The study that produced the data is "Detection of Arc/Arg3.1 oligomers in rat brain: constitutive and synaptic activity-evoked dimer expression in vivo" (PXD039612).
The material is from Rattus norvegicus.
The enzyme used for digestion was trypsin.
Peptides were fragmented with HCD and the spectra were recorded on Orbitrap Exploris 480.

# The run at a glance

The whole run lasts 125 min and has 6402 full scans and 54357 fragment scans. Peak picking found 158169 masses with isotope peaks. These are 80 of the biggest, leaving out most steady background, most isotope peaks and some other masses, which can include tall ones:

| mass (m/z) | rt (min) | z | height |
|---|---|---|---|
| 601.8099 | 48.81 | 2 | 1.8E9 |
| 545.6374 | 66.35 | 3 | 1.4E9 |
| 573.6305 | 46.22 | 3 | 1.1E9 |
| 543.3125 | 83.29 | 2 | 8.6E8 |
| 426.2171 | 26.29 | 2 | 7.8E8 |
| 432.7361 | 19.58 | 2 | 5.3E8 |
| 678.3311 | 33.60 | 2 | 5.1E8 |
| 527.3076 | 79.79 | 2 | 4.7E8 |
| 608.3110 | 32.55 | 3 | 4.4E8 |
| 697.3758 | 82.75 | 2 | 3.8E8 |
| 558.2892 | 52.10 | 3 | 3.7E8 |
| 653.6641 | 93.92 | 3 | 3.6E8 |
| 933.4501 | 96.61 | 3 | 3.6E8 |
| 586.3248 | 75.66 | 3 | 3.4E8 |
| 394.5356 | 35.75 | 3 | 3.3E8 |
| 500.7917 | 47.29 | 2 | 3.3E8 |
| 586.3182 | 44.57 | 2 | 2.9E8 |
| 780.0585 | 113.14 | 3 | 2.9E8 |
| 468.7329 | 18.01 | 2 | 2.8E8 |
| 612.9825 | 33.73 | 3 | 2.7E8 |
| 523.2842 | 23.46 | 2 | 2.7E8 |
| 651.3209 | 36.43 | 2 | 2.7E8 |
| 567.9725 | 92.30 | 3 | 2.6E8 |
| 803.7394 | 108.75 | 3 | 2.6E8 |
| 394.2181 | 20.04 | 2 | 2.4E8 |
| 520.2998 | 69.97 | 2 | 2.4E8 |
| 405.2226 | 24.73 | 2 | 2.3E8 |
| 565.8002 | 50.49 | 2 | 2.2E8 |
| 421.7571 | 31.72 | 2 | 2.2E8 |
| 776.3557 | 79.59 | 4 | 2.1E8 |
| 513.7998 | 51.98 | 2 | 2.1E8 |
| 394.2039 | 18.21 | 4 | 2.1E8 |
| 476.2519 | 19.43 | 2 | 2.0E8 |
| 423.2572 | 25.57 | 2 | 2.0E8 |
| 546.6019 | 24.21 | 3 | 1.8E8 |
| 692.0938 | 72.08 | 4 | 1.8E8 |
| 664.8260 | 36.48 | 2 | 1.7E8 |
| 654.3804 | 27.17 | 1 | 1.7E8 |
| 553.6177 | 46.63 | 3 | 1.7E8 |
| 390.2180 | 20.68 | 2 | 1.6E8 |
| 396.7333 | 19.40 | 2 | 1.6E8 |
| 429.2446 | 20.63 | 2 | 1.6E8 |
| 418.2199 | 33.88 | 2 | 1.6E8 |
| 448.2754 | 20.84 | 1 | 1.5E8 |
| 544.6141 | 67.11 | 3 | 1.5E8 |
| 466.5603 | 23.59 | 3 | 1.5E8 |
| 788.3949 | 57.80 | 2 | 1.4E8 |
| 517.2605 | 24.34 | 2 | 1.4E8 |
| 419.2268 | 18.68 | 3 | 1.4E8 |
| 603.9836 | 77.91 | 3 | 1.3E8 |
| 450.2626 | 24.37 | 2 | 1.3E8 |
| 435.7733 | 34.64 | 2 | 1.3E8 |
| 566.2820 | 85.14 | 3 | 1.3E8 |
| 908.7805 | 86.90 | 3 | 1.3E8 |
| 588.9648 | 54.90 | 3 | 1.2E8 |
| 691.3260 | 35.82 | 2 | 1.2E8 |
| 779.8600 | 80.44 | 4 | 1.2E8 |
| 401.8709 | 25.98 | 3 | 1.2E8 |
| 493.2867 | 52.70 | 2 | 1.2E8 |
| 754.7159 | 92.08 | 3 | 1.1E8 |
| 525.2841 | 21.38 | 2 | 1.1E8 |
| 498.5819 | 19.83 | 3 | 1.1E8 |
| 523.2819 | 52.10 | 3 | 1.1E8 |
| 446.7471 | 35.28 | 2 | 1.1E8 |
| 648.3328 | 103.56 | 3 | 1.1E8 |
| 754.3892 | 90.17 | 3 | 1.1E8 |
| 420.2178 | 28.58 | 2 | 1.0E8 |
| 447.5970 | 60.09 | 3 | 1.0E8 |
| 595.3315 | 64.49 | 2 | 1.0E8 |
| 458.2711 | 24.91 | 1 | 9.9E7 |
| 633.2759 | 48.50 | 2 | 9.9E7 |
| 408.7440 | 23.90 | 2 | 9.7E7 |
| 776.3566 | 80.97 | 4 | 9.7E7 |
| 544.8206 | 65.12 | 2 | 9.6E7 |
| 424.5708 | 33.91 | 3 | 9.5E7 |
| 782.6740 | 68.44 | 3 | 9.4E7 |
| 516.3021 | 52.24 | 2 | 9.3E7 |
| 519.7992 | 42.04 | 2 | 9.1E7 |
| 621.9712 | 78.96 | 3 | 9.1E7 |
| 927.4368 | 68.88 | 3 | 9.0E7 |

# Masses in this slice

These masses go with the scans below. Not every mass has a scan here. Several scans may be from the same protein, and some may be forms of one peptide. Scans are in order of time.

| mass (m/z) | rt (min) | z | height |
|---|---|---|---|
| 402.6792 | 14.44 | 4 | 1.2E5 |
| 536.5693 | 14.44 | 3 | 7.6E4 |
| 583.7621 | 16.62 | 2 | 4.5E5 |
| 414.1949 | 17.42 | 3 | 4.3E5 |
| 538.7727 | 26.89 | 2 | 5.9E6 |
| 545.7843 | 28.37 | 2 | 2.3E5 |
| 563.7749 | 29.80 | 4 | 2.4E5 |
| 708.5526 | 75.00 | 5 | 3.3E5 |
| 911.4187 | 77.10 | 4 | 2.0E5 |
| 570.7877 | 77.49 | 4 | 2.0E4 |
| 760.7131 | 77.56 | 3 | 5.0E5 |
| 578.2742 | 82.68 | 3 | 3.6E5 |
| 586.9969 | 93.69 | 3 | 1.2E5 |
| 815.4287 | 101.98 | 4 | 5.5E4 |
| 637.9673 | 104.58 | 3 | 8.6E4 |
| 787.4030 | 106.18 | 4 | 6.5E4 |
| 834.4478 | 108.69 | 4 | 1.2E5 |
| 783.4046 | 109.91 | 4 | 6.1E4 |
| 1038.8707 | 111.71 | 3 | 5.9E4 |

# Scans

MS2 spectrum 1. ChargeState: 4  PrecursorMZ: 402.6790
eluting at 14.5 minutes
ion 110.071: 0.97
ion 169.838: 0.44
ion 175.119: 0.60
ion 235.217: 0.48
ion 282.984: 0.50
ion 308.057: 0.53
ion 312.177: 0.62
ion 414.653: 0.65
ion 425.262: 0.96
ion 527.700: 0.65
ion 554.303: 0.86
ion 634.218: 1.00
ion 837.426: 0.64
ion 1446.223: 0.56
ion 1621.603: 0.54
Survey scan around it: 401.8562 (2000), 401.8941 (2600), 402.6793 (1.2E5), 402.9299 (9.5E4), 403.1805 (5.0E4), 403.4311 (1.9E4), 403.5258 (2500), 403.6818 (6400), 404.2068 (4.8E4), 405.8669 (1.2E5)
Call: HEDHDHGPEELHR (prob. 0.99)
Interpreted peaks:
ion 110.071: 0.97 [imm H]
ion 169.838: 0.44 [?]
ion 175.119: 0.60 [y1+]
ion 235.217: 0.48 [?]
ion 282.984: 0.50 [?]
ion 308.057: 0.53 [?]
ion 312.177: 0.62 [y2+]
ion 414.653: 0.65 [b7++]
ion 425.262: 0.96 [y3+]
ion 527.700: 0.65 [b9++]
ion 554.303: 0.86 [y4+]
ion 634.218: 1.00 [b5+]
ion 837.426: 0.64 [y7+]
ion 1446.223: 0.56 [?]
ion 1621.603: 0.54 [?]

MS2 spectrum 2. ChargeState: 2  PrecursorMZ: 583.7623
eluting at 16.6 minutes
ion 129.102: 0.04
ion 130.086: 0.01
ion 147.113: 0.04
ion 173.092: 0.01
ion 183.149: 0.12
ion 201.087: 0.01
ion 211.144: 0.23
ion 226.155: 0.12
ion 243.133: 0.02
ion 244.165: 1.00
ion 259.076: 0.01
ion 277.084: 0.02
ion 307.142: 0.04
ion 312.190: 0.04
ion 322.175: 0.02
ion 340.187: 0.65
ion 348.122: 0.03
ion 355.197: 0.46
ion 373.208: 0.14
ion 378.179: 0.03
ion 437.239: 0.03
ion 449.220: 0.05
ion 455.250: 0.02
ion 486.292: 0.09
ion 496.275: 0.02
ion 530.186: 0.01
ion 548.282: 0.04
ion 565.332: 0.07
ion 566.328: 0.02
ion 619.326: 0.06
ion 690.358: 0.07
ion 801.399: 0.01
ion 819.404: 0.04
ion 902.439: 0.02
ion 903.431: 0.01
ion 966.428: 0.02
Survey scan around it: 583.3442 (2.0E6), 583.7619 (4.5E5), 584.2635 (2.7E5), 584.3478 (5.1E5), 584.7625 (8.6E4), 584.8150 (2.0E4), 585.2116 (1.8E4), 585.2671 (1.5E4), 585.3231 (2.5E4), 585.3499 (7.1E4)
Call: AEM[+15.9949]EAAVAAC[+57.0215]K (prob. 0.90)
Interpreted peaks:
ion 129.102: 0.04 [y1-H2O+]
ion 130.086: 0.01 [y1-NH3+]
ion 147.113: 0.04 [y1+]
ion 173.092: 0.01 [a2+]
ion 183.149: 0.12 [?]
ion 201.087: 0.01 [b2+]
ion 211.144: 0.23 [?]
ion 226.155: 0.12 [?]
ion 243.133: 0.02 [?]
ion 244.165: 1.00 [?]
ion 259.076: 0.01 [?]
ion 277.084: 0.02 [?]
ion 307.142: 0.04 [y2+]
ion 312.190: 0.04 [?]
ion 322.175: 0.02 [?]
ion 340.187: 0.65 [?]
ion 348.122: 0.03 [b3+]
ion 355.197: 0.46 [?]
ion 373.208: 0.14 [?]
ion 378.179: 0.03 [y3+]
ion 437.239: 0.03 [?]
ion 449.220: 0.05 [y4+]
ion 455.250: 0.02 [?]
ion 486.292: 0.09 [?]
ion 496.275: 0.02 [?]
ion 530.186: 0.01 [b5-H2O+]
ion 548.282: 0.04 [y5+]
ion 565.332: 0.07 [?]
ion 566.328: 0.02 [?]
ion 619.326: 0.06 [y6+]
ion 690.358: 0.07 [y7+]
ion 801.399: 0.01 [y8-H2O+]
ion 819.404: 0.04 [y8+]
ion 902.439: 0.02 [y9-CH4SO+]
ion 903.431: 0.01 [?]
ion 966.428: 0.02 [y9+]

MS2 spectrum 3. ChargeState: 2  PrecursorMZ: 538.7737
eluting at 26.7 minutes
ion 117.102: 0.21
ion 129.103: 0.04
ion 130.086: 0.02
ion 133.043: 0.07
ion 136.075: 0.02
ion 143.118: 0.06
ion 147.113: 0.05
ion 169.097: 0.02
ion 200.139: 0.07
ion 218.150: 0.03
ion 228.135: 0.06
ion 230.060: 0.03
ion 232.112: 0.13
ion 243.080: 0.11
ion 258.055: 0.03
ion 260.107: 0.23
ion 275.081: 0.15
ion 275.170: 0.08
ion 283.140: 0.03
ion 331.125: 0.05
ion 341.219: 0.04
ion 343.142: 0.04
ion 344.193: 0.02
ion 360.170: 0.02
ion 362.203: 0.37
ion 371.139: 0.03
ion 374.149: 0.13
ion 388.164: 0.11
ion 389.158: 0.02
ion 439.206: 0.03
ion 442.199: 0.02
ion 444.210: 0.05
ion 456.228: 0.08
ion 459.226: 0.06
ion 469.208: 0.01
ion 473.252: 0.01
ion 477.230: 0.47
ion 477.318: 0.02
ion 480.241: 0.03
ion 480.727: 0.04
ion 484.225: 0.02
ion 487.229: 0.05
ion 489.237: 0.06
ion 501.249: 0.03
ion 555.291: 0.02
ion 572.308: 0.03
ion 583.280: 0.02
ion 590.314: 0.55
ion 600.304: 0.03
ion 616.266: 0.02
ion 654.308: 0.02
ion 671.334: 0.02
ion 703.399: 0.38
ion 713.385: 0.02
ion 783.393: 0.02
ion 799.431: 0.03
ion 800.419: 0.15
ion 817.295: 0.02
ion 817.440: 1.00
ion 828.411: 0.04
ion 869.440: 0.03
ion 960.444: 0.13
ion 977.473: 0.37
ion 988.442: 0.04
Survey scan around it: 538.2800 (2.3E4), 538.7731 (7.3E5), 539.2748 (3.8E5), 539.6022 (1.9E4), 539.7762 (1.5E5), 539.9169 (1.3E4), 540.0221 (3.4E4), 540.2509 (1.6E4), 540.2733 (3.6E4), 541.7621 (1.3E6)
Call: VC[+57.0215]NLIDSGAK (prob. 0.99)
Interpreted peaks:
ion 117.102: 0.21 [?]
ion 129.103: 0.04 [y1-H2O+]
ion 130.086: 0.02 [y1-NH3+]
ion 133.043: 0.07 [imm C(cam)]
ion 136.075: 0.02 [?]
ion 143.118: 0.06 [?]
ion 147.113: 0.05 [y1+]
ion 169.097: 0.02 [?]
ion 200.139: 0.07 [y2-H2O+]
ion 218.150: 0.03 [y2+]
ion 228.135: 0.06 [internal NL]
ion 230.060: 0.03 [?]
ion 232.112: 0.13 [a2+]
ion 243.080: 0.11 [?]
ion 258.055: 0.03 [?]
ion 260.107: 0.23 [b2+]
ion 275.081: 0.15 [internal C[+57.0215]N]
ion 275.170: 0.08 [y3+]
ion 283.140: 0.03 [?]
ion 331.125: 0.05 [internal DSGA]
ion 341.219: 0.04 [internal NLI]
ion 343.142: 0.04 [?]
ion 344.193: 0.02 [y4-H2O+]
ion 360.170: 0.02 [?]
ion 362.203: 0.37 [y4+]
ion 371.139: 0.03 [?]
ion 374.149: 0.13 [b3+]
ion 388.164: 0.11 [internal C[+57.0215]NL]
ion 389.158: 0.02 [?]
ion 439.206: 0.03 [?]
ion 442.199: 0.02 [?]
ion 444.210: 0.05 [?]
ion 456.228: 0.08 [?]
ion 459.226: 0.06 [?]
ion 469.208: 0.01 [?]
ion 473.252: 0.01 [?]
ion 477.230: 0.47 [y5+]
ion 477.318: 0.02 [?]
ion 480.241: 0.03 [?]
ion 480.727: 0.04 [y9-NH3++]
ion 484.225: 0.02 [?]
ion 487.229: 0.05 [b4+]
ion 489.237: 0.06 [y9++]
ion 501.249: 0.03 [internal C[+57.0215]NLI]
ion 555.291: 0.02 [?]
ion 572.308: 0.03 [y6-H2O+]
ion 583.280: 0.02 [?]
ion 590.314: 0.55 [y6+]
ion 600.304: 0.03 [?]
ion 616.266: 0.02 [?]
ion 654.308: 0.02 [?]
ion 671.334: 0.02 [?]
ion 703.399: 0.38 [y7+]
ion 713.385: 0.02 [?]
ion 783.393: 0.02 [?]
ion 799.431: 0.03 [y8-H2O+]
ion 800.419: 0.15 [y8-NH3+]
ion 817.295: 0.02 [?]
ion 817.440: 1.00 [y8+]
ion 828.411: 0.04 [?]
ion 869.440: 0.03 [?]
ion 960.444: 0.13 [y9-NH3+]
ion 977.473: 0.37 [y9+]
ion 988.442: 0.04 [?]

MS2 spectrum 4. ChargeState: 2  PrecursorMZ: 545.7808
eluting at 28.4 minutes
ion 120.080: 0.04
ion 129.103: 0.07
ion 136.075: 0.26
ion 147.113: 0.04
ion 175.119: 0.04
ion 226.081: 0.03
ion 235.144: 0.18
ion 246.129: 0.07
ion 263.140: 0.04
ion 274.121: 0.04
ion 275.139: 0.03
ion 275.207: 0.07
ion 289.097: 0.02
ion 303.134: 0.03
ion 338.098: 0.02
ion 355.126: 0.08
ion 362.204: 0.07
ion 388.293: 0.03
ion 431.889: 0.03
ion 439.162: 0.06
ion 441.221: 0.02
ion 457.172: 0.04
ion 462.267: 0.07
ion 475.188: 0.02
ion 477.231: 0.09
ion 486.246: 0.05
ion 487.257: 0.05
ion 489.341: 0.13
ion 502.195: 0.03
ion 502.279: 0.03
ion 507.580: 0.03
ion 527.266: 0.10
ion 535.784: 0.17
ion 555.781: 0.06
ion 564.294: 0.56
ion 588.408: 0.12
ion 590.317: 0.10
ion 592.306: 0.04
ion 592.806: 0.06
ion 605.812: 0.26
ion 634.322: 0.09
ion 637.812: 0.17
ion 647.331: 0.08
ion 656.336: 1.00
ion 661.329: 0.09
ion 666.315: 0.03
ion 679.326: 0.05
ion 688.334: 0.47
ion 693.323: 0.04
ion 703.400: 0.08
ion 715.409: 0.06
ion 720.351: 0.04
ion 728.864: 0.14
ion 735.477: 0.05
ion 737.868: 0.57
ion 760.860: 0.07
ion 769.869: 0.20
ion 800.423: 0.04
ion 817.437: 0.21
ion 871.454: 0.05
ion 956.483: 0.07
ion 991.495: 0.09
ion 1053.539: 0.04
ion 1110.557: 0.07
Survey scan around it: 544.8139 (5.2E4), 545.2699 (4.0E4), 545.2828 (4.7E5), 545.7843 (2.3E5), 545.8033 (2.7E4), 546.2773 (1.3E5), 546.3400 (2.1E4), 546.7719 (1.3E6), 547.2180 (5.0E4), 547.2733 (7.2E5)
Call: VC[+71.0371]NLIDSGAK (prob. 0.40)
Interpreted peaks:
ion 120.080: 0.04 [?]
ion 129.103: 0.07 [y1-H2O+]
ion 136.075: 0.26 [?]
ion 147.113: 0.04 [y1+]
ion 175.119: 0.04 [?]
ion 226.081: 0.03 [?]
ion 235.144: 0.18 [?]
ion 246.129: 0.07 [a2+]
ion 263.140: 0.04 [?]
ion 274.121: 0.04 [b2+]
ion 275.139: 0.03 [?]
ion 275.207: 0.07 [?]
ion 289.097: 0.02 [?]
ion 303.134: 0.03 [?]
ion 338.098: 0.02 [?]
ion 355.126: 0.08 [?]
ion 362.204: 0.07 [y4+]
ion 388.293: 0.03 [?]
ion 431.889: 0.03 [?]
ion 439.162: 0.06 [?]
ion 441.221: 0.02 [?]
ion 457.172: 0.04 [?]
ion 462.267: 0.07 [?]
ion 475.188: 0.02 [?]
ion 477.231: 0.09 [y5+]
ion 486.246: 0.05 [?]
ion 487.257: 0.05 [?]
ion 489.341: 0.13 [?]
ion 502.195: 0.03 [?]
ion 502.279: 0.03 [?]
ion 507.580: 0.03 [?]
ion 527.266: 0.10 [?]
ion 535.784: 0.17 [?]
ion 555.781: 0.06 [?]
ion 564.294: 0.56 [?]
ion 588.408: 0.12 [?]
ion 590.317: 0.10 [y6+]
ion 592.306: 0.04 [?]
ion 592.806: 0.06 [?]
ion 605.812: 0.26 [?]
ion 634.322: 0.09 [?]
ion 637.812: 0.17 [?]
ion 647.331: 0.08 [?]
ion 656.336: 1.00 [?]
ion 661.329: 0.09 [?]
ion 666.315: 0.03 [?]
ion 679.326: 0.05 [?]
ion 688.334: 0.47 [?]
ion 693.323: 0.04 [?]
ion 703.400: 0.08 [y7+]
ion 715.409: 0.06 [?]
ion 720.351: 0.04 [?]
ion 728.864: 0.14 [?]
ion 735.477: 0.05 [?]
ion 737.868: 0.57 [?]
ion 760.860: 0.07 [?]
ion 769.869: 0.20 [?]
ion 800.423: 0.04 [y8-NH3+]
ion 817.437: 0.21 [y8+]
ion 871.454: 0.05 [?]
ion 956.483: 0.07 [?]
ion 991.495: 0.09 [y9+]
ion 1053.539: 0.04 [?]
ion 1110.557: 0.07 [?]

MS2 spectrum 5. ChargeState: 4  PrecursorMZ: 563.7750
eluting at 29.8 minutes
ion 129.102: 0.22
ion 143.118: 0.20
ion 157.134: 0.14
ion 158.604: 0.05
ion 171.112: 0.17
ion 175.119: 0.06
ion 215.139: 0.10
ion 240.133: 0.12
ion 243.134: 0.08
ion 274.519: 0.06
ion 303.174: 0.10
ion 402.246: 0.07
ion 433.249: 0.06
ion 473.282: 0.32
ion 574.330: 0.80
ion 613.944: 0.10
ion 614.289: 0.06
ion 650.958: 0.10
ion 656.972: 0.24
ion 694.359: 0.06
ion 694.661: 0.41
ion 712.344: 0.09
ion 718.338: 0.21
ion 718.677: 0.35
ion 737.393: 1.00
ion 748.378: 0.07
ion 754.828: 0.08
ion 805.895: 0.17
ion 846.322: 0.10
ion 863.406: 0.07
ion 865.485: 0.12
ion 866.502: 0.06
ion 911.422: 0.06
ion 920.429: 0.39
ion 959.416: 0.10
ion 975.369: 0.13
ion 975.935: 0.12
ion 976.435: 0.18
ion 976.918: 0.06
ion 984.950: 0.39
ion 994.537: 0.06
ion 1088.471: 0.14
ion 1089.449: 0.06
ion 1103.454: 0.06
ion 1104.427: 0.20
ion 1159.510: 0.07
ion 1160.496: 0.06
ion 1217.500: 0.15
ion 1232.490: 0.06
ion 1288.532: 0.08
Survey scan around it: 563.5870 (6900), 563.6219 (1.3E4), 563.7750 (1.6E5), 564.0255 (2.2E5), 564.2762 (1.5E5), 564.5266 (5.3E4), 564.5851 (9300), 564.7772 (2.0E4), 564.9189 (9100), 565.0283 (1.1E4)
Call: VALENDDRSEEEKYTAVQR (prob. 0.99)
Interpreted peaks:
ion 129.102: 0.22 [?]
ion 143.118: 0.20 [a2+]
ion 157.134: 0.14 [?]
ion 158.604: 0.05 [?]
ion 171.112: 0.17 [b2+]
ion 175.119: 0.06 [y1+]
ion 215.139: 0.10 [internal LE-CO]
ion 240.133: 0.12 [?]
ion 243.134: 0.08 [internal LE]
ion 274.519: 0.06 [?]
ion 303.174: 0.10 [y2+]
ion 402.246: 0.07 [y3+]
ion 433.249: 0.06 [y7++]
ion 473.282: 0.32 [y4+]
ion 574.330: 0.80 [y5+]
ion 613.944: 0.10 [y15+++]
ion 614.289: 0.06 [?]
ion 650.958: 0.10 [?]
ion 656.972: 0.24 [y16+++]
ion 694.359: 0.06 [?]
ion 694.661: 0.41 [y17+++]
ion 712.344: 0.09 [?]
ion 718.338: 0.21 [y18+++]
ion 718.677: 0.35 [y18+++ isotope]
ion 737.393: 1.00 [y6+]
ion 748.378: 0.07 [y12++]
ion 754.828: 0.08 [?]
ion 805.895: 0.17 [y13++]
ion 846.322: 0.10 [?]
ion 863.406: 0.07 [y14++]
ion 865.485: 0.12 [y7+]
ion 866.502: 0.06 [?]
ion 911.422: 0.06 [y15-H2O++]
ion 920.429: 0.39 [y15++]
ion 959.416: 0.10 [?]
ion 975.369: 0.13 [?]
ion 975.935: 0.12 [y16-H2O++]
ion 976.435: 0.18 [y16-NH3++]
ion 976.918: 0.06 [?]
ion 984.950: 0.39 [y16++]
ion 994.537: 0.06 [y8+]
ion 1088.471: 0.14 [?]
ion 1089.449: 0.06 [?]
ion 1103.454: 0.06 [?]
ion 1104.427: 0.20 [?]
ion 1159.510: 0.07 [?]
ion 1160.496: 0.06 [?]
ion 1217.500: 0.15 [?]
ion 1232.490: 0.06 [?]
ion 1288.532: 0.08 [?]

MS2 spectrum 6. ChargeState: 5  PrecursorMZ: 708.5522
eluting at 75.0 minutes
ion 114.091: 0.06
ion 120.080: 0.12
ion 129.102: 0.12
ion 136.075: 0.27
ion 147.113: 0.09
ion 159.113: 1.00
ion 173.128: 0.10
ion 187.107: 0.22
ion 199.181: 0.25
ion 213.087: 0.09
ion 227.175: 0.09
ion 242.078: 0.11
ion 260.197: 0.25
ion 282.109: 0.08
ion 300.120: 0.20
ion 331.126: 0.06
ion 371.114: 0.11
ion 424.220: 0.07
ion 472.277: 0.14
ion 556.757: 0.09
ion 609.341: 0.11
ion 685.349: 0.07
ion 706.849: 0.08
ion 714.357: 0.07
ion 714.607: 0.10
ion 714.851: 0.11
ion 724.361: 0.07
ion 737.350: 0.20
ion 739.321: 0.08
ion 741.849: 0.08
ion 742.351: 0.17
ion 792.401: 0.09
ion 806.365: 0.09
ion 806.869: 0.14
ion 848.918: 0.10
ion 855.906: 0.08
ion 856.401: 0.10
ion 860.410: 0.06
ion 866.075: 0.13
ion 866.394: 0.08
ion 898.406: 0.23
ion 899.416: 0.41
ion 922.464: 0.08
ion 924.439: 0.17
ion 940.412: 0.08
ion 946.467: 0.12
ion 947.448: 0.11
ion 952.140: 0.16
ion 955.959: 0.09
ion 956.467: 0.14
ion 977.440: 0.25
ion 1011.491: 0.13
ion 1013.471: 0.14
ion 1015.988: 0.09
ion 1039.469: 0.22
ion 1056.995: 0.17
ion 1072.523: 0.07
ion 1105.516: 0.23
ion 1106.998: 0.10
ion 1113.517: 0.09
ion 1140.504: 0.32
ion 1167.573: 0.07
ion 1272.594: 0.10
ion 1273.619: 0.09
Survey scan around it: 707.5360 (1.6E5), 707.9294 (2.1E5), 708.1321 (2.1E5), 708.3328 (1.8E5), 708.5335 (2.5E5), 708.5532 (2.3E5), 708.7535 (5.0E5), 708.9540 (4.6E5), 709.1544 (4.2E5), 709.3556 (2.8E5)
Call: LLQDSGAPDGTLNIIHGQHEAVNFIC[+71.0371]DHPDIK (prob. 0.40)
Interpreted peaks:
ion 114.091: 0.06 [?]
ion 120.080: 0.12 [imm F]
ion 129.102: 0.12 [y1-H2O+]
ion 136.075: 0.27 [?]
ion 147.113: 0.09 [y1+]
ion 159.113: 1.00 [?]
ion 173.128: 0.10 [?]
ion 187.107: 0.22 [?]
ion 199.181: 0.25 [a2+]
ion 213.087: 0.09 [?]
ion 227.175: 0.09 [b2+]
ion 242.078: 0.11 [?]
ion 260.197: 0.25 [y2+]
ion 282.109: 0.08 [?]
ion 300.120: 0.20 [?]
ion 331.126: 0.06 [internal QDS]
ion 371.114: 0.11 [?]
ion 424.220: 0.07 [?]
ion 472.277: 0.14 [y4+]
ion 556.757: 0.09 [?]
ion 609.341: 0.11 [y5+]
ion 685.349: 0.07 [b7+]
ion 706.849: 0.08 [?]
ion 714.357: 0.07 [?]
ion 714.607: 0.10 [?]
ion 714.851: 0.11 [?]
ion 724.361: 0.07 [y6+]
ion 737.350: 0.20 [?]
ion 739.321: 0.08 [?]
ion 741.849: 0.08 [?]
ion 742.351: 0.17 [?]
ion 792.401: 0.09 [?]
ion 806.365: 0.09 [?]
ion 806.869: 0.14 [?]
ion 848.918: 0.10 [?]
ion 855.906: 0.08 [?]
ion 856.401: 0.10 [?]
ion 860.410: 0.06 [?]
ion 866.075: 0.13 [?]
ion 866.394: 0.08 [?]
ion 898.406: 0.23 [y7+]
ion 899.416: 0.41 [?]
ion 922.464: 0.08 [?]
ion 924.439: 0.17 [?]
ion 940.412: 0.08 [?]
ion 946.467: 0.12 [?]
ion 947.448: 0.11 [y16++]
ion 952.140: 0.16 [y25+++]
ion 955.959: 0.09 [?]
ion 956.467: 0.14 [?]
ion 977.440: 0.25 [?]
ion 1011.491: 0.13 [y8+]
ion 1013.471: 0.14 [?]
ion 1015.988: 0.09 [y17++]
ion 1039.469: 0.22 [?]
ion 1056.995: 0.17 [?]
ion 1072.523: 0.07 [y18++]
ion 1105.516: 0.23 [?]
ion 1106.998: 0.10 [?]
ion 1113.517: 0.09 [?]
ion 1140.504: 0.32 [?]
ion 1167.573: 0.07 [?]
ion 1272.594: 0.10 [y10+]
ion 1273.619: 0.09 [?]

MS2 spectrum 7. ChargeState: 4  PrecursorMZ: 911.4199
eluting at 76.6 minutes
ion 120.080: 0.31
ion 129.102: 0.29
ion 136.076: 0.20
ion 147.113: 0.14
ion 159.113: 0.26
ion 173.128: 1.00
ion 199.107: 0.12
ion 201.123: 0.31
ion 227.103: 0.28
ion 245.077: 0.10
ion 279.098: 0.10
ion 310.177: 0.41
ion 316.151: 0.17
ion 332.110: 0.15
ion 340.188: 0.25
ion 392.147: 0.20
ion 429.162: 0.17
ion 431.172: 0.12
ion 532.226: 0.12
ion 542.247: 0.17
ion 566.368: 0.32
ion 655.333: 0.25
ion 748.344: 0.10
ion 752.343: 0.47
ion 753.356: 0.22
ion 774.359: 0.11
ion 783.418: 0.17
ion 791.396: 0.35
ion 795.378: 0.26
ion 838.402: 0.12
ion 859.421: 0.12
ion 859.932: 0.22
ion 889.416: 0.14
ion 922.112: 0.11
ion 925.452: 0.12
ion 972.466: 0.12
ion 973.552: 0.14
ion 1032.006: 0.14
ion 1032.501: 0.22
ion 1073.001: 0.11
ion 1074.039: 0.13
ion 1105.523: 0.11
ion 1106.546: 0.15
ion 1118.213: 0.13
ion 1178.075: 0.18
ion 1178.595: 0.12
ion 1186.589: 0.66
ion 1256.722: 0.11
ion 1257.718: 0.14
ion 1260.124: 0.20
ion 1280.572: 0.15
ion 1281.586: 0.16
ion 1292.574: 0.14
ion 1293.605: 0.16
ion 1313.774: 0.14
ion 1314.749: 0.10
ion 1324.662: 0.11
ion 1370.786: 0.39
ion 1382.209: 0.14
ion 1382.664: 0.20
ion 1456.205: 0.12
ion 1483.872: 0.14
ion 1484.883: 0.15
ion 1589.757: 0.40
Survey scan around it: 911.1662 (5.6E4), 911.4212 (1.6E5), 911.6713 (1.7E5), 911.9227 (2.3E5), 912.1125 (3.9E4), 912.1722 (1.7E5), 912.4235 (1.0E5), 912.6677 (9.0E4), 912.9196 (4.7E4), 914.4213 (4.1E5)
Call: SIDDTSNFDEFPESDILKPTVTTSNHPETDYK (prob. 0.90)
Interpreted peaks:
ion 120.080: 0.31 [imm F]
ion 129.102: 0.29 [y1-H2O+]
ion 136.076: 0.20 [imm Y]
ion 147.113: 0.14 [y1+]
ion 159.113: 0.26 [?]
ion 173.128: 1.00 [a2+]
ion 199.107: 0.12 [internal PT]
ion 201.123: 0.31 [b2+]
ion 227.103: 0.28 [internal PE]
ion 245.077: 0.10 [internal DE]
ion 279.098: 0.10 [internal DY]
ion 310.177: 0.41 [y2+]
ion 316.151: 0.17 [b3+]
ion 332.110: 0.15 [internal DDT]
ion 340.188: 0.25 [?]
ion 392.147: 0.20 [internal FDE]
ion 429.162: 0.17 [internal PESD]
ion 431.172: 0.12 [b4+]
ion 532.226: 0.12 [b5+]
ion 542.247: 0.17 [internal PESDI]
ion 566.368: 0.32 [?]
ion 655.333: 0.25 [internal PESDIL]
ion 748.344: 0.10 [?]
ion 752.343: 0.47 [y6+]
ion 753.356: 0.22 [?]
ion 774.359: 0.11 [?]
ion 783.418: 0.17 [?]
ion 791.396: 0.35 [y21+++]
ion 795.378: 0.26 [y14++]
ion 838.402: 0.12 [?]
ion 859.421: 0.12 [y15++]
ion 859.932: 0.22 [?]
ion 889.416: 0.14 [y7+]
ion 922.112: 0.11 [?]
ion 925.452: 0.12 [?]
ion 972.466: 0.12 [?]
ion 973.552: 0.14 [?]
ion 1032.006: 0.14 [?]
ion 1032.501: 0.22 [?]
ion 1073.001: 0.11 [?]
ion 1074.039: 0.13 [?]
ion 1105.523: 0.11 [?]
ion 1106.546: 0.15 [?]
ion 1118.213: 0.13 [?]
ion 1178.075: 0.18 [y21-NH3++]
ion 1178.595: 0.12 [?]
ion 1186.589: 0.66 [y21++]
ion 1256.722: 0.11 [?]
ion 1257.718: 0.14 [?]
ion 1260.124: 0.20 [y22++]
ion 1280.572: 0.15 [?]
ion 1281.586: 0.16 [?]
ion 1292.574: 0.14 [y11+]
ion 1293.605: 0.16 [?]
ion 1313.774: 0.14 [?]
ion 1314.749: 0.10 [?]
ion 1324.662: 0.11 [y23++]
ion 1370.786: 0.39 [?]
ion 1382.209: 0.14 [?]
ion 1382.664: 0.20 [?]
ion 1456.205: 0.12 [?]
ion 1483.872: 0.14 [?]
ion 1484.883: 0.15 [?]
ion 1589.757: 0.40 [y14+]

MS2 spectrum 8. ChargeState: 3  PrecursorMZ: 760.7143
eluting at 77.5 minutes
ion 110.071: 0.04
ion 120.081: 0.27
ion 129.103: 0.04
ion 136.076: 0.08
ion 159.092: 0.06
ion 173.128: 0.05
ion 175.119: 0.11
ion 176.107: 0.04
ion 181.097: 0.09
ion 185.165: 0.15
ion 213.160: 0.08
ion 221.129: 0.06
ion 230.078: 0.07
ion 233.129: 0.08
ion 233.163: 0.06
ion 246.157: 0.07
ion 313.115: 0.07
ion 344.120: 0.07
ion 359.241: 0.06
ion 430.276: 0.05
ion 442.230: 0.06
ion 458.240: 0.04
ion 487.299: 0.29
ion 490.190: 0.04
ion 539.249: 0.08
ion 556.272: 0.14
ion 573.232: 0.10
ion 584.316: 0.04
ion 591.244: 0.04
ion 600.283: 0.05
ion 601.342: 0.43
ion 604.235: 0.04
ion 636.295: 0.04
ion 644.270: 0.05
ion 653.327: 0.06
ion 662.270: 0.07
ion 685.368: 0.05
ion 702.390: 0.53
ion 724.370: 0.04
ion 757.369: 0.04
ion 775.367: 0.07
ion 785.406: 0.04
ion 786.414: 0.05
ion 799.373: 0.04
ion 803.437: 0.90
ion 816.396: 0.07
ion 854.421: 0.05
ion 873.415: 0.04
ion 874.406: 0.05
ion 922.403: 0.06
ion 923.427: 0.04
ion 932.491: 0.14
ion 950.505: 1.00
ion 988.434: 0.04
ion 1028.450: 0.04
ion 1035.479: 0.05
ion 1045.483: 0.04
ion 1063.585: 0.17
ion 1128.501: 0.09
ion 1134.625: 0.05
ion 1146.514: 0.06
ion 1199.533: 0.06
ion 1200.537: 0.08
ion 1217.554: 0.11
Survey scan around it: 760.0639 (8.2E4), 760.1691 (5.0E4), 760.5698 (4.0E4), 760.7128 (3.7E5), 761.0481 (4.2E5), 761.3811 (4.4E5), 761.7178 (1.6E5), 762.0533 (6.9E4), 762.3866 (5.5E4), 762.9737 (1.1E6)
Call: IVNDNPYGN[+0.9840]GTAIFTTNGAIAR (prob. 0.95)
Interpreted peaks:
ion 110.071: 0.04 [?]
ion 120.081: 0.27 [imm F]
ion 129.103: 0.04 [?]
ion 136.076: 0.08 [imm Y]
ion 159.092: 0.06 [?]
ion 173.128: 0.05 [?]
ion 175.119: 0.11 [y1+]
ion 176.107: 0.04 [?]
ion 181.097: 0.09 [?]
ion 185.165: 0.15 [a2+]
ion 213.160: 0.08 [b2+]
ion 221.129: 0.06 [?]
ion 230.078: 0.07 [internal ND]
ion 233.129: 0.08 [?]
ion 233.163: 0.06 [?]
ion 246.157: 0.07 [y2+]
ion 313.115: 0.07 [?]
ion 344.120: 0.07 [internal NDN]
ion 359.241: 0.06 [y3+]
ion 430.276: 0.05 [y4+]
ion 442.230: 0.06 [b4+]
ion 458.240: 0.04 [?]
ion 487.299: 0.29 [y5+]
ion 490.190: 0.04 [internal DNPY]
ion 539.249: 0.08 [b5-NH3+]
ion 556.272: 0.14 [b5+]
ion 573.232: 0.10 [?]
ion 584.316: 0.04 [y6-NH3+]
ion 591.244: 0.04 [internal PYGN[+0.9840]GT]
ion 600.283: 0.05 [?]
ion 601.342: 0.43 [y6+]
ion 604.235: 0.04 [?]
ion 636.295: 0.04 [b6-NH3+]
ion 644.270: 0.05 [?]
ion 653.327: 0.06 [b6+]
ion 662.270: 0.07 [?]
ion 685.368: 0.05 [y7-NH3+]
ion 702.390: 0.53 [y7+]
ion 724.370: 0.04 [y15-NH3++]
ion 757.369: 0.04 [?]
ion 775.367: 0.07 [?]
ion 785.406: 0.04 [?]
ion 786.414: 0.05 [y8-NH3+]
ion 799.373: 0.04 [?]
ion 803.437: 0.90 [y8+]
ion 816.396: 0.07 [b7+]
ion 854.421: 0.05 [y17-NH3++]
ion 873.415: 0.04 [b8+]
ion 874.406: 0.05 [?]
ion 922.403: 0.06 [?]
ion 923.427: 0.04 [?]
ion 932.491: 0.14 [y9-H2O+]
ion 950.505: 1.00 [y9+]
ion 988.434: 0.04 [b9+]
ion 1028.450: 0.04 [?]
ion 1035.479: 0.05 [?]
ion 1045.483: 0.04 [?]
ion 1063.585: 0.17 [y10+]
ion 1128.501: 0.09 [b11-H2O+]
ion 1134.625: 0.05 [y11+]
ion 1146.514: 0.06 [b11+]
ion 1199.533: 0.06 [b12-H2O+]
ion 1200.537: 0.08 [b12-H2O+ isotope]
ion 1217.554: 0.11 [b12+]

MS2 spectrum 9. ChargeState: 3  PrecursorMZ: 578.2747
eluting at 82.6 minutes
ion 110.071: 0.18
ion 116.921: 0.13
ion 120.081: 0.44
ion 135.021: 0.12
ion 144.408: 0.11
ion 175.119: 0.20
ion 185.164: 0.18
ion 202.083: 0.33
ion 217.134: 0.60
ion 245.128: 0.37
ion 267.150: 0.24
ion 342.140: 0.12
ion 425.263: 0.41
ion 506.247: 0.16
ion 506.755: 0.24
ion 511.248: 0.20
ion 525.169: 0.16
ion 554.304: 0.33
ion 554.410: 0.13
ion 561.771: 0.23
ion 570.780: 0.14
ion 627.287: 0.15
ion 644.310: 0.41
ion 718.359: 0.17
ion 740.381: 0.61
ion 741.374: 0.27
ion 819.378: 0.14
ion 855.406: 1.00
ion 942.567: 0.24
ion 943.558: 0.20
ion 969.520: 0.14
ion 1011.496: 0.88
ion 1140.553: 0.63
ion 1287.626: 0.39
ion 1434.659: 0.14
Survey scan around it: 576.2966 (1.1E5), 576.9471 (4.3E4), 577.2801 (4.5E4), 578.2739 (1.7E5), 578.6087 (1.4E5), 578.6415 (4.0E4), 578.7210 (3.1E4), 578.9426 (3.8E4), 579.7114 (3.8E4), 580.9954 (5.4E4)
Call: SNPFFEGVDWEHIR (prob. 0.99)
Interpreted peaks:
ion 110.071: 0.18 [imm H]
ion 116.921: 0.13 [?]
ion 120.081: 0.44 [imm F]
ion 135.021: 0.12 [?]
ion 144.408: 0.11 [?]
ion 175.119: 0.20 [y1+]
ion 185.164: 0.18 [?]
ion 202.083: 0.33 [b2+]
ion 217.134: 0.60 [internal PF-CO]
ion 245.128: 0.37 [internal PF]
ion 267.150: 0.24 [?]
ion 342.140: 0.12 [?]
ion 425.263: 0.41 [y3+]
ion 506.247: 0.16 [y8++]
ion 506.755: 0.24 [?]
ion 511.248: 0.20 [y12+++]
ion 525.169: 0.16 [?]
ion 554.304: 0.33 [y4+]
ion 554.410: 0.13 [?]
ion 561.771: 0.23 [y9-H2O++]
ion 570.780: 0.14 [y9++]
ion 627.287: 0.15 [?]
ion 644.310: 0.41 [y10++]
ion 718.359: 0.17 [?]
ion 740.381: 0.61 [y5+]
ion 741.374: 0.27 [?]
ion 819.378: 0.14 [?]
ion 855.406: 1.00 [y6+]
ion 942.567: 0.24 [?]
ion 943.558: 0.20 [?]
ion 969.520: 0.14 [?]
ion 1011.496: 0.88 [y8+]
ion 1140.553: 0.63 [y9+]
ion 1287.626: 0.39 [y10+]
ion 1434.659: 0.14 [y11+]

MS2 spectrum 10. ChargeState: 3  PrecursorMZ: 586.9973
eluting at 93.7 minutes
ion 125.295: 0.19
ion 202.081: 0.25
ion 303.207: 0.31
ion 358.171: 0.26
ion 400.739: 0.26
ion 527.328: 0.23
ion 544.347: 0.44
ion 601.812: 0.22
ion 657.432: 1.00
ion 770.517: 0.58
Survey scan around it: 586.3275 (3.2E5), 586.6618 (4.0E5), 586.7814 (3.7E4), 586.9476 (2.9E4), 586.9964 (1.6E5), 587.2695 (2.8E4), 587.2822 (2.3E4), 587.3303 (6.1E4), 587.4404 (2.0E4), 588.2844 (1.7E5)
Call: NSGVLFENQLLQIGVK (prob. 0.90)
Interpreted peaks:
ion 125.295: 0.19 [?]
ion 202.081: 0.25 [b2+]
ion 303.207: 0.31 [y3+]
ion 358.171: 0.26 [b4+]
ion 400.739: 0.26 [?]
ion 527.328: 0.23 [y5-NH3+]
ion 544.347: 0.44 [y5+]
ion 601.812: 0.22 [?]
ion 657.432: 1.00 [y6+]
ion 770.517: 0.58 [y7+]

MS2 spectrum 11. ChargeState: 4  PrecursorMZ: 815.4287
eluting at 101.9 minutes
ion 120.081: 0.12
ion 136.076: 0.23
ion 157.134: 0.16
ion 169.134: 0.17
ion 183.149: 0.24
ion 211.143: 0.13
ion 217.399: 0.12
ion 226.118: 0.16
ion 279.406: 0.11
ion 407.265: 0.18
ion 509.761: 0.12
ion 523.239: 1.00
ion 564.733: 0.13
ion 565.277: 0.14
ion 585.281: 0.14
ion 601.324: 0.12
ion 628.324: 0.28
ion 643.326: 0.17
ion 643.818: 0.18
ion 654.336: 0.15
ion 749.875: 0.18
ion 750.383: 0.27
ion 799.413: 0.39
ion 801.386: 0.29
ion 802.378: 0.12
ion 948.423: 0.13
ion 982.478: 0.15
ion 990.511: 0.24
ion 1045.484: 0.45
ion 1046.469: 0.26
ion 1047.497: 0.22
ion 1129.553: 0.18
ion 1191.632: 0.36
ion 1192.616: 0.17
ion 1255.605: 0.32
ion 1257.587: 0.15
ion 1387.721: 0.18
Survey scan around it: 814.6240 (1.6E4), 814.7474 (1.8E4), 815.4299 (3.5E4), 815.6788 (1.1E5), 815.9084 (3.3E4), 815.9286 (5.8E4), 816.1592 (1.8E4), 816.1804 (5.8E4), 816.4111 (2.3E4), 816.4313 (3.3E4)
Call: KYAHMVDVGQVGVNVPIPVPLPM[+15.9949]FSFTGSR (prob. 0.90)
Interpreted peaks:
ion 120.081: 0.12 [imm F]
ion 136.076: 0.23 [imm Y]
ion 157.134: 0.16 [?]
ion 169.134: 0.17 [?]
ion 183.149: 0.24 [internal PI-CO]
ion 211.143: 0.13 [internal PI]
ion 217.399: 0.12 [?]
ion 226.118: 0.16 [?]
ion 279.406: 0.11 [?]
ion 407.265: 0.18 [internal VPIP]
ion 509.761: 0.12 [?]
ion 523.239: 1.00 [y9++]
ion 564.733: 0.13 [?]
ion 565.277: 0.14 [b10++]
ion 585.281: 0.14 [?]
ion 601.324: 0.12 [?]
ion 628.324: 0.28 [?]
ion 643.326: 0.17 [b12++]
ion 643.818: 0.18 [?]
ion 654.336: 0.15 [?]
ion 749.875: 0.18 [b14++]
ion 750.383: 0.27 [b14++ isotope]
ion 799.413: 0.39 [b15++]
ion 801.386: 0.29 [y7+]
ion 802.378: 0.12 [?]
ion 948.423: 0.13 [y8+]
ion 982.478: 0.15 [?]
ion 990.511: 0.24 [?]
ion 1045.484: 0.45 [y9+]
ion 1046.469: 0.26 [?]
ion 1047.497: 0.22 [?]
ion 1129.553: 0.18 [b10+]
ion 1191.632: 0.36 [?]
ion 1192.616: 0.17 [?]
ion 1255.605: 0.32 [y11+]
ion 1257.587: 0.15 [?]
ion 1387.721: 0.18 [?]

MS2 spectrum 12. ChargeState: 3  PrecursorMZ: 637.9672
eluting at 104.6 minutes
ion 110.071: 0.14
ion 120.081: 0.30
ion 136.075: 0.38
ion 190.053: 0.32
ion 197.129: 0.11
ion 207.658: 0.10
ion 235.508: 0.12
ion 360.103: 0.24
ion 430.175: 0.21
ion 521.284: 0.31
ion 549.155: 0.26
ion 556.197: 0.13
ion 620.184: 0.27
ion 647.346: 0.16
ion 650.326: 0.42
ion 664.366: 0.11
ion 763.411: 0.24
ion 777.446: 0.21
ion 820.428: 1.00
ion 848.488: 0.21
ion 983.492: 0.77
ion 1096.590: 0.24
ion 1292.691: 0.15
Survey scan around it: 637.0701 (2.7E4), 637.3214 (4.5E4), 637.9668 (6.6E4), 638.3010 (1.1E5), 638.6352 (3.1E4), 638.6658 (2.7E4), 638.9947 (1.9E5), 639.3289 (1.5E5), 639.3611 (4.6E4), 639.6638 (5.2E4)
Call: [+42.0106]-M[+15.9949]EDDAPVIYGLEFQAR (prob. 0.99)
Interpreted peaks:
ion 110.071: 0.14 [?]
ion 120.081: 0.30 [imm F]
ion 136.075: 0.38 [imm Y]
ion 190.053: 0.32 [b1+]
ion 197.129: 0.11 [internal PV]
ion 207.658: 0.10 [?]
ion 235.508: 0.12 [?]
ion 360.103: 0.24 [internal EDD]
ion 430.175: 0.21 [?]
ion 521.284: 0.31 [y4+]
ion 549.155: 0.26 [b4+]
ion 556.197: 0.13 [?]
ion 620.184: 0.27 [b5+]
ion 647.346: 0.16 [?]
ion 650.326: 0.42 [y5+]
ion 664.366: 0.11 [?]
ion 763.411: 0.24 [y6+]
ion 777.446: 0.21 [?]
ion 820.428: 1.00 [y7+]
ion 848.488: 0.21 [?]
ion 983.492: 0.77 [y8+]
ion 1096.590: 0.24 [y9+]
ion 1292.691: 0.15 [y11+]

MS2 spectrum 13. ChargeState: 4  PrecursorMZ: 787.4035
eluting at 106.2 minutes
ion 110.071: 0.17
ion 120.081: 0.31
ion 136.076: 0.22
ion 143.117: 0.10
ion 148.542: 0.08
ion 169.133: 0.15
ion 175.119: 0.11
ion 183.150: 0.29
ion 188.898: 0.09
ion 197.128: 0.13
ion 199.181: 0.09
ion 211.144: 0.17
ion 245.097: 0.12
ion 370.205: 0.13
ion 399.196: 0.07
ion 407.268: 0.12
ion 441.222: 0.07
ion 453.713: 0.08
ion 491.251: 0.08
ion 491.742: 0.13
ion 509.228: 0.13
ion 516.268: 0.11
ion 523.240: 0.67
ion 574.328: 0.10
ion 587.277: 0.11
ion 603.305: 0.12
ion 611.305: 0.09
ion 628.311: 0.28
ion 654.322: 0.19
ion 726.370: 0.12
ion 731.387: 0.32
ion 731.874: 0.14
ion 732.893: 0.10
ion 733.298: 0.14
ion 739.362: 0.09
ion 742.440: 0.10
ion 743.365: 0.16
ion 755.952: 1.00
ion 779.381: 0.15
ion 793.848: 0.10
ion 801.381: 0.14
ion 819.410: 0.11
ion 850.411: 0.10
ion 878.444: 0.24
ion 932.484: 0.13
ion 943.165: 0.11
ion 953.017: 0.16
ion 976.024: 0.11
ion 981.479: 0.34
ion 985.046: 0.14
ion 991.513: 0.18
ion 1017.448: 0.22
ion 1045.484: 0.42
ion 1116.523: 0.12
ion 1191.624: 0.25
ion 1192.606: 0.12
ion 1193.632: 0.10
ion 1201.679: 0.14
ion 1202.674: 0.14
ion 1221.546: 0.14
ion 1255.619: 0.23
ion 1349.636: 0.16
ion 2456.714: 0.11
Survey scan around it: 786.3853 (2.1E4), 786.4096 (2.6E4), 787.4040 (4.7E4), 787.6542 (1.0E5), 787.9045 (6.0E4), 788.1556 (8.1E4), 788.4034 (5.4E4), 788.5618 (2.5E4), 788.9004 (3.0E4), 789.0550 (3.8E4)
Relative to scan 11, the neutral mass is about 112.10 Da lighter. Recurring here: that scan's y7+, y9+, y9++ and y11+. Moved by the same mass, divided by the ion's charge: that scan's b10+ to 1017.448 (b9+ here), b10++ to 509.228 (b9++ here), b12++ to 587.277 (b11++ here), b15++ to 743.365 (b14++ here).
Call: YAHM[+15.9949]VDVGQVGVNVPIPVPLPM[+15.9949]FSFTGSR (prob. 0.90)
Interpreted peaks:
ion 110.071: 0.17 [imm H]
ion 120.081: 0.31 [imm F]
ion 136.076: 0.22 [imm Y]
ion 143.117: 0.10 [?]
ion 148.542: 0.08 [?]
ion 169.133: 0.15 [?]
ion 175.119: 0.11 [y1+]
ion 183.150: 0.29 [?]
ion 188.898: 0.09 [?]
ion 197.128: 0.13 [?]
ion 199.181: 0.09 [?]
ion 211.144: 0.17 [?]
ion 245.097: 0.12 [?]
ion 370.205: 0.13 [?]
ion 399.196: 0.07 [?]
ion 407.268: 0.12 [internal VPIP]
ion 441.222: 0.07 [?]
ion 453.713: 0.08 [?]
ion 491.251: 0.08 [?]
ion 491.742: 0.13 [?]
ion 509.228: 0.13 [b9++]
ion 516.268: 0.11 [?]
ion 523.240: 0.67 [y9++]
ion 574.328: 0.10 [?]
ion 587.277: 0.11 [b11++]
ion 603.305: 0.12 [?]
ion 611.305: 0.09 [?]
ion 628.311: 0.28 [y11++]
ion 654.322: 0.19 [y6+]
ion 726.370: 0.12 [y13++]
ion 731.387: 0.32 [?]
ion 731.874: 0.14 [?]
ion 732.893: 0.10 [?]
ion 733.298: 0.14 [b6+]
ion 739.362: 0.09 [?]
ion 742.440: 0.10 [?]
ion 743.365: 0.16 [b14++]
ion 755.952: 1.00 [?]
ion 779.381: 0.15 [?]
ion 793.848: 0.10 [?]
ion 801.381: 0.14 [y7+]
ion 819.410: 0.11 [?]
ion 850.411: 0.10 [?]
ion 878.444: 0.24 [?]
ion 932.484: 0.13 [?]
ion 943.165: 0.11 [?]
ion 953.017: 0.16 [?]
ion 976.024: 0.11 [?]
ion 981.479: 0.34 [y9-CH4SO+]
ion 985.046: 0.14 [?]
ion 991.513: 0.18 [?]
ion 1017.448: 0.22 [b9+]
ion 1045.484: 0.42 [y9+]
ion 1116.523: 0.12 [b10+]
ion 1191.624: 0.25 [y11-CH4SO+]
ion 1192.606: 0.12 [?]
ion 1193.632: 0.10 [?]
ion 1201.679: 0.14 [?]
ion 1202.674: 0.14 [?]
ion 1221.546: 0.14 [?]
ion 1255.619: 0.23 [y11+]
ion 1349.636: 0.16 [?]
ion 2456.714: 0.11 [?]

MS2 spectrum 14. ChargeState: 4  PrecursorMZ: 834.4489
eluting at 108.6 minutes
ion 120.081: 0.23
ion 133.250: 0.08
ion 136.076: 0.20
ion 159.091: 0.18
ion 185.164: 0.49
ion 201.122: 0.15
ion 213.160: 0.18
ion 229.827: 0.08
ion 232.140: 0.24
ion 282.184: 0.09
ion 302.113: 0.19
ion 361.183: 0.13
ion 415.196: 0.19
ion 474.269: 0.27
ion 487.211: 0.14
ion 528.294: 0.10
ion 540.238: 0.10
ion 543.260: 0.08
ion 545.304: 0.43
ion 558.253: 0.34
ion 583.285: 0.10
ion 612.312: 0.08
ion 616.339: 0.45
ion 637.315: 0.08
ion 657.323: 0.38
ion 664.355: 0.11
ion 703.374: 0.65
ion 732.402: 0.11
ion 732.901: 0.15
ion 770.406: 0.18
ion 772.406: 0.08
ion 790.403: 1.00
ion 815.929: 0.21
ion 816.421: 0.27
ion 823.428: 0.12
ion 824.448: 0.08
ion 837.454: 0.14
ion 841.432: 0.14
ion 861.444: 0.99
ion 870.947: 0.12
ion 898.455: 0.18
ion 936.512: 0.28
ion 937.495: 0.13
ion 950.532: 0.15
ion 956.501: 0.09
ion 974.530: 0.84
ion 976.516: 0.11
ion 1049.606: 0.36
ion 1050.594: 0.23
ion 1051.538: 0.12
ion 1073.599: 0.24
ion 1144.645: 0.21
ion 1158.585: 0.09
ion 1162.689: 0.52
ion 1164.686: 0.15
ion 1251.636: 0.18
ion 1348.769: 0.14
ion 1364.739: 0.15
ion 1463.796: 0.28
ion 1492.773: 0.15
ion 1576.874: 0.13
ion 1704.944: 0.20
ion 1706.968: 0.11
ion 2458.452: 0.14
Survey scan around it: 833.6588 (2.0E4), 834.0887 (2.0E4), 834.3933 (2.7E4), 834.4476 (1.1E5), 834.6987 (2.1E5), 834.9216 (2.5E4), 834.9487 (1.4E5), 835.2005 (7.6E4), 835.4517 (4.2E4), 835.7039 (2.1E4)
Call: VISLADSHILLWDLQPSSSQAVLASSAALEGR (prob. 0.99)
Interpreted peaks:
ion 120.081: 0.23 [?]
ion 133.250: 0.08 [?]
ion 136.076: 0.20 [?]
ion 159.091: 0.18 [imm W]
ion 185.164: 0.49 [a2+]
ion 201.122: 0.15 [?]
ion 213.160: 0.18 [b2+]
ion 229.827: 0.08 [?]
ion 232.140: 0.24 [y2+]
ion 282.184: 0.09 [b3-H2O+]
ion 302.113: 0.19 [internal WD]
ion 361.183: 0.13 [y3+]
ion 415.196: 0.19 [internal LWD]
ion 474.269: 0.27 [y4+]
ion 487.211: 0.14 [?]
ion 528.294: 0.10 [y11-H2O++]
ion 540.238: 0.10 [?]
ion 543.260: 0.08 [internal WDLQ]
ion 545.304: 0.43 [y5+]
ion 558.253: 0.34 [internal PSSSQA]
ion 583.285: 0.10 [?]
ion 612.312: 0.08 [?]
ion 616.339: 0.45 [y6+]
ion 637.315: 0.08 [?]
ion 657.323: 0.38 [?]
ion 664.355: 0.11 [?]
ion 703.374: 0.65 [y7+]
ion 732.402: 0.11 [b13++]
ion 732.901: 0.15 [b13++ isotope]
ion 770.406: 0.18 [?]
ion 772.406: 0.08 [y8-H2O+]
ion 790.403: 1.00 [y8+]
ion 815.929: 0.21 [y17++]
ion 816.421: 0.27 [?]
ion 823.428: 0.12 [b8+]
ion 824.448: 0.08 [?]
ion 837.454: 0.14 [?]
ion 841.432: 0.14 [?]
ion 861.444: 0.99 [y9+]
ion 870.947: 0.12 [y18-H2O++]
ion 898.455: 0.18 [?]
ion 936.512: 0.28 [b9+]
ion 937.495: 0.13 [?]
ion 950.532: 0.15 [?]
ion 956.501: 0.09 [y10-H2O+]
ion 974.530: 0.84 [y10+]
ion 976.516: 0.11 [?]
ion 1049.606: 0.36 [b10+]
ion 1050.594: 0.23 [?]
ion 1051.538: 0.12 [?]
ion 1073.599: 0.24 [y11+]
ion 1144.645: 0.21 [y12+]
ion 1158.585: 0.09 [?]
ion 1162.689: 0.52 [b11+]
ion 1164.686: 0.15 [?]
ion 1251.636: 0.18 [?]
ion 1348.769: 0.14 [b12+]
ion 1364.739: 0.15 [?]
ion 1463.796: 0.28 [b13+]
ion 1492.773: 0.15 [?]
ion 1576.874: 0.13 [b14+]
ion 1704.944: 0.20 [b15+]
ion 1706.968: 0.11 [?]
ion 2458.452: 0.14 [?]

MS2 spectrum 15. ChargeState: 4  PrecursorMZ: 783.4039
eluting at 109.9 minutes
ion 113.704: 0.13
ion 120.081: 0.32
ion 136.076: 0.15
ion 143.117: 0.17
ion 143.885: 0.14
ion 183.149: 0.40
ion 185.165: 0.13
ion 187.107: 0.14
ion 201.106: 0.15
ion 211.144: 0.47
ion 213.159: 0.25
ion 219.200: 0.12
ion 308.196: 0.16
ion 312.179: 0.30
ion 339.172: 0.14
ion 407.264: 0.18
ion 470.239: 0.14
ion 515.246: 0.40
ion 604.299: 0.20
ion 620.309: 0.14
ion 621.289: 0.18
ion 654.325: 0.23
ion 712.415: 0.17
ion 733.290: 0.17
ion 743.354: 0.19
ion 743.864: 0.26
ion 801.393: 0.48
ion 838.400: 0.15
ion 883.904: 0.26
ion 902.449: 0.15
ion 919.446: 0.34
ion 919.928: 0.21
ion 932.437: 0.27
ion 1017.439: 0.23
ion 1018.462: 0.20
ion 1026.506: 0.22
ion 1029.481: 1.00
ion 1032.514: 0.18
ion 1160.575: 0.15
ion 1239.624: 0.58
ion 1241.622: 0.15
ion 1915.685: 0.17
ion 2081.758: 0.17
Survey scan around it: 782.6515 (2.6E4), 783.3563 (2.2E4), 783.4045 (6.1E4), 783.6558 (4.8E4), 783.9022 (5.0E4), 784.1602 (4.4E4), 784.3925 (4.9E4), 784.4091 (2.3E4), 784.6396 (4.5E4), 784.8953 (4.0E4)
Against scan 13, the neutral mass is about 16.00 Da lighter. Shared peaks include scan 13's b6+, b9+, b14++, y6+ and y7+. Shifted by that mass, divided by the ion's charge: scan 13's y9+ to 1029.481, y9++ to 515.246, y11+ to 1239.624, y11++ to 620.309.
Call: YAHM[+15.9949]VDVGQVGVNVPIPVPLPMFSFTGSR (prob. 0.90)
Interpreted peaks:
ion 113.704: 0.13 [?]
ion 120.081: 0.32 [imm F]
ion 136.076: 0.15 [imm Y]
ion 143.117: 0.17 [?]
ion 143.885: 0.14 [?]
ion 183.149: 0.40 [internal PI-CO]
ion 185.165: 0.13 [?]
ion 187.107: 0.14 [?]
ion 201.106: 0.15 [?]
ion 211.144: 0.47 [internal PI]
ion 213.159: 0.25 [?]
ion 219.200: 0.12 [?]
ion 308.196: 0.16 [internal PIP]
ion 312.179: 0.30 [?]
ion 339.172: 0.14 [?]
ion 407.264: 0.18 [internal VPIP]
ion 470.239: 0.14 [?]
ion 515.246: 0.40 [y9++]
ion 604.299: 0.20 [?]
ion 620.309: 0.14 [y11++]
ion 621.289: 0.18 [?]
ion 654.325: 0.23 [y6+]
ion 712.415: 0.17 [?]
ion 733.290: 0.17 [b6+]
ion 743.354: 0.19 [b14++]
ion 743.864: 0.26 [?]
ion 801.393: 0.48 [y7+]
ion 838.400: 0.15 [?]
ion 883.904: 0.26 [?]
ion 902.449: 0.15 [?]
ion 919.446: 0.34 [?]
ion 919.928: 0.21 [?]
ion 932.437: 0.27 [y8+]
ion 1017.439: 0.23 [b9+]
ion 1018.462: 0.20 [?]
ion 1026.506: 0.22 [?]
ion 1029.481: 1.00 [y9+]
ion 1032.514: 0.18 [?]
ion 1160.575: 0.15 [?]
ion 1239.624: 0.58 [y11+]
ion 1241.622: 0.15 [?]
ion 1915.685: 0.17 [?]
ion 2081.758: 0.17 [?]

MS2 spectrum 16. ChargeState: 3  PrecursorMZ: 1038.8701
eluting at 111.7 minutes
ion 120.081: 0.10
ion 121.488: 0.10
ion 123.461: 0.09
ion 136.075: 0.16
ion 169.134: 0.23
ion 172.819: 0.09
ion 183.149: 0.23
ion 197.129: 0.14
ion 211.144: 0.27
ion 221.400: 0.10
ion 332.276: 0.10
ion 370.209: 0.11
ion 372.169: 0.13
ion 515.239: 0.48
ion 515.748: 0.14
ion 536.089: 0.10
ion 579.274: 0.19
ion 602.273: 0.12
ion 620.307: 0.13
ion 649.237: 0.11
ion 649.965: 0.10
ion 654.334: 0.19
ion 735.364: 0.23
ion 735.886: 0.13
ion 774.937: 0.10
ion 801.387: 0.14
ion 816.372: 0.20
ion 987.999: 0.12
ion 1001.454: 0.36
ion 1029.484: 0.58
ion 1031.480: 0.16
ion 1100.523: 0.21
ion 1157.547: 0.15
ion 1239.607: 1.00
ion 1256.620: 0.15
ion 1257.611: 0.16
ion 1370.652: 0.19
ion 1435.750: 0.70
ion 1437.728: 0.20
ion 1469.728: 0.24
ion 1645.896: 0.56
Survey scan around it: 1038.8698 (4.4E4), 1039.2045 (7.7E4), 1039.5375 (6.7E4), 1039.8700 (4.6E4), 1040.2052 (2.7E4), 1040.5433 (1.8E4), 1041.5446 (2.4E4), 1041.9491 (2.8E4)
Compared with scan 15, this peptide measures about 16.00 Da lighter. The peaks in common include that scan's y7+, y9+, y9++, y11+ and y11++. Moved by the same mass, divided by the ion's charge: that scan's b9+ to 1001.454, b14++ to 735.364.
Call: YAHMVDVGQVGVNVPIPVPLPMFSFTGSR (prob. 0.90)
Interpreted peaks:
ion 120.081: 0.10 [imm F]
ion 121.488: 0.10 [?]
ion 123.461: 0.09 [?]
ion 136.075: 0.16 [imm Y]
ion 169.134: 0.23 [internal VP-CO]
ion 172.819: 0.09 [?]
ion 183.149: 0.23 [internal PI-CO]
ion 197.129: 0.14 [internal VP]
ion 211.144: 0.27 [internal PI]
ion 221.400: 0.10 [?]
ion 332.276: 0.10 [?]
ion 370.209: 0.11 [internal VGVN]
ion 372.169: 0.13 [b3+]
ion 515.239: 0.48 [y9++]
ion 515.748: 0.14 [?]
ion 536.089: 0.10 [?]
ion 579.274: 0.19 [b11++]
ion 602.273: 0.12 [b5+]
ion 620.307: 0.13 [y11++]
ion 649.237: 0.11 [?]
ion 649.965: 0.10 [?]
ion 654.334: 0.19 [?]
ion 735.364: 0.23 [b14++]
ion 735.886: 0.13 [?]
ion 774.937: 0.10 [?]
ion 801.387: 0.14 [y7+]
ion 816.372: 0.20 [b7+]
ion 987.999: 0.12 [?]
ion 1001.454: 0.36 [b9+]
ion 1029.484: 0.58 [y9+]
ion 1031.480: 0.16 [?]
ion 1100.523: 0.21 [b10+]
ion 1157.547: 0.15 [b11+]
ion 1239.607: 1.00 [y11+]
ion 1256.620: 0.15 [b12+]
ion 1257.611: 0.16 [?]
ion 1370.652: 0.19 [b13+]
ion 1435.750: 0.70 [y13+]
ion 1437.728: 0.20 [?]
ion 1469.728: 0.24 [b14+]
ion 1645.896: 0.56 [y15+]

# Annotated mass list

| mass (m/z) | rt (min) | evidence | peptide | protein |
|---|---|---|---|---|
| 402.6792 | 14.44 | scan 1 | HEDHDHGPEELHR | Slc39a10 |
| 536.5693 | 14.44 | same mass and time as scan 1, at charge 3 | HEDHDHGPEELHR | Slc39a10 |
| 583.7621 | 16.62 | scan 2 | AEM[+15.9949]EAAVAAC[+57.0215]K | Aldh6a1 |
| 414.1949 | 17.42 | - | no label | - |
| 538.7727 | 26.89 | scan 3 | VC[+57.0215]NLIDSGAK | Aldh6a1 |
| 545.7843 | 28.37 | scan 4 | VC[+71.0371]NLIDSGAK (only a guess) | Aldh6a1, if the peptide is right |
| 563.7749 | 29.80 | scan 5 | VALENDDRSEEEKYTAVQR | Atxn2 |
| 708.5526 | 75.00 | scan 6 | LLQDSGAPDGTLNIIHGQHEAVNFIC[+71.0371]DHPDIK (only a guess) | Aldh6a1, if the peptide is right |
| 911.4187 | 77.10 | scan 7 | SIDDTSNFDEFPESDILKPTVTTSNHPETDYK | Stk38 |
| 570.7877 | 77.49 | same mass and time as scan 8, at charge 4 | IVNDNPYGN[+0.9840]GTAIFTTNGAIAR | Aldh6a1 |
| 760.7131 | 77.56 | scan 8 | IVNDNPYGN[+0.9840]GTAIFTTNGAIAR | Aldh6a1 |
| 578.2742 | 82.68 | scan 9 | SNPFFEGVDWEHIR | Stk38 |
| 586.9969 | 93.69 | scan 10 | NSGVLFENQLLQIGVK | Ap2a1 |
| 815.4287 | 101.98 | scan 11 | KYAHMVDVGQVGVNVPIPVPLPM[+15.9949]FSFTGSR | Aldh6a1 |
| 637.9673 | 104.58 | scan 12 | [+42.0106]-M[+15.9949]EDDAPVIYGLEFQAR | Eipr1 |
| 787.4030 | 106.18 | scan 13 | YAHM[+15.9949]VDVGQVGVNVPIPVPLPM[+15.9949]FSFTGSR | Aldh6a1 |
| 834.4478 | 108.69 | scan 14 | VISLADSHILLWDLQPSSSQAVLASSAALEGR | Eipr1 |
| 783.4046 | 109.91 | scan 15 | YAHM[+15.9949]VDVGQVGVNVPIPVPLPMFSFTGSR | Aldh6a1 |
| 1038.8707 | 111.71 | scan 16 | YAHMVDVGQVGVNVPIPVPLPMFSFTGSR | Aldh6a1 |

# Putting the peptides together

- Scans 2, 3, 8, 11, 13, 15 and 16: 5 peptides of Methylmalonate-semialdehyde/malonate-semialdehyde dehydrogenase [acylating], mitochondrial (Aldh6a1, Q02253). These scans cover residues 77-87, 367-376 and 437-488 of its 535 residues. Scans 4 and 6 may belong here too.
- Scans 7 and 9: 2 peptides of non-specific serine/threonine protein kinase (Stk38, A0A8I6GKQ3). These scans cover residues 512-525 and 537-568 of its 599 residues.
- Scans 12 and 14: 2 peptides of EARP and GARP complex-interacting protein 1 (Eipr1, Q5PPK9). These scans cover residues 1-16 and 151-182 of its 386 residues.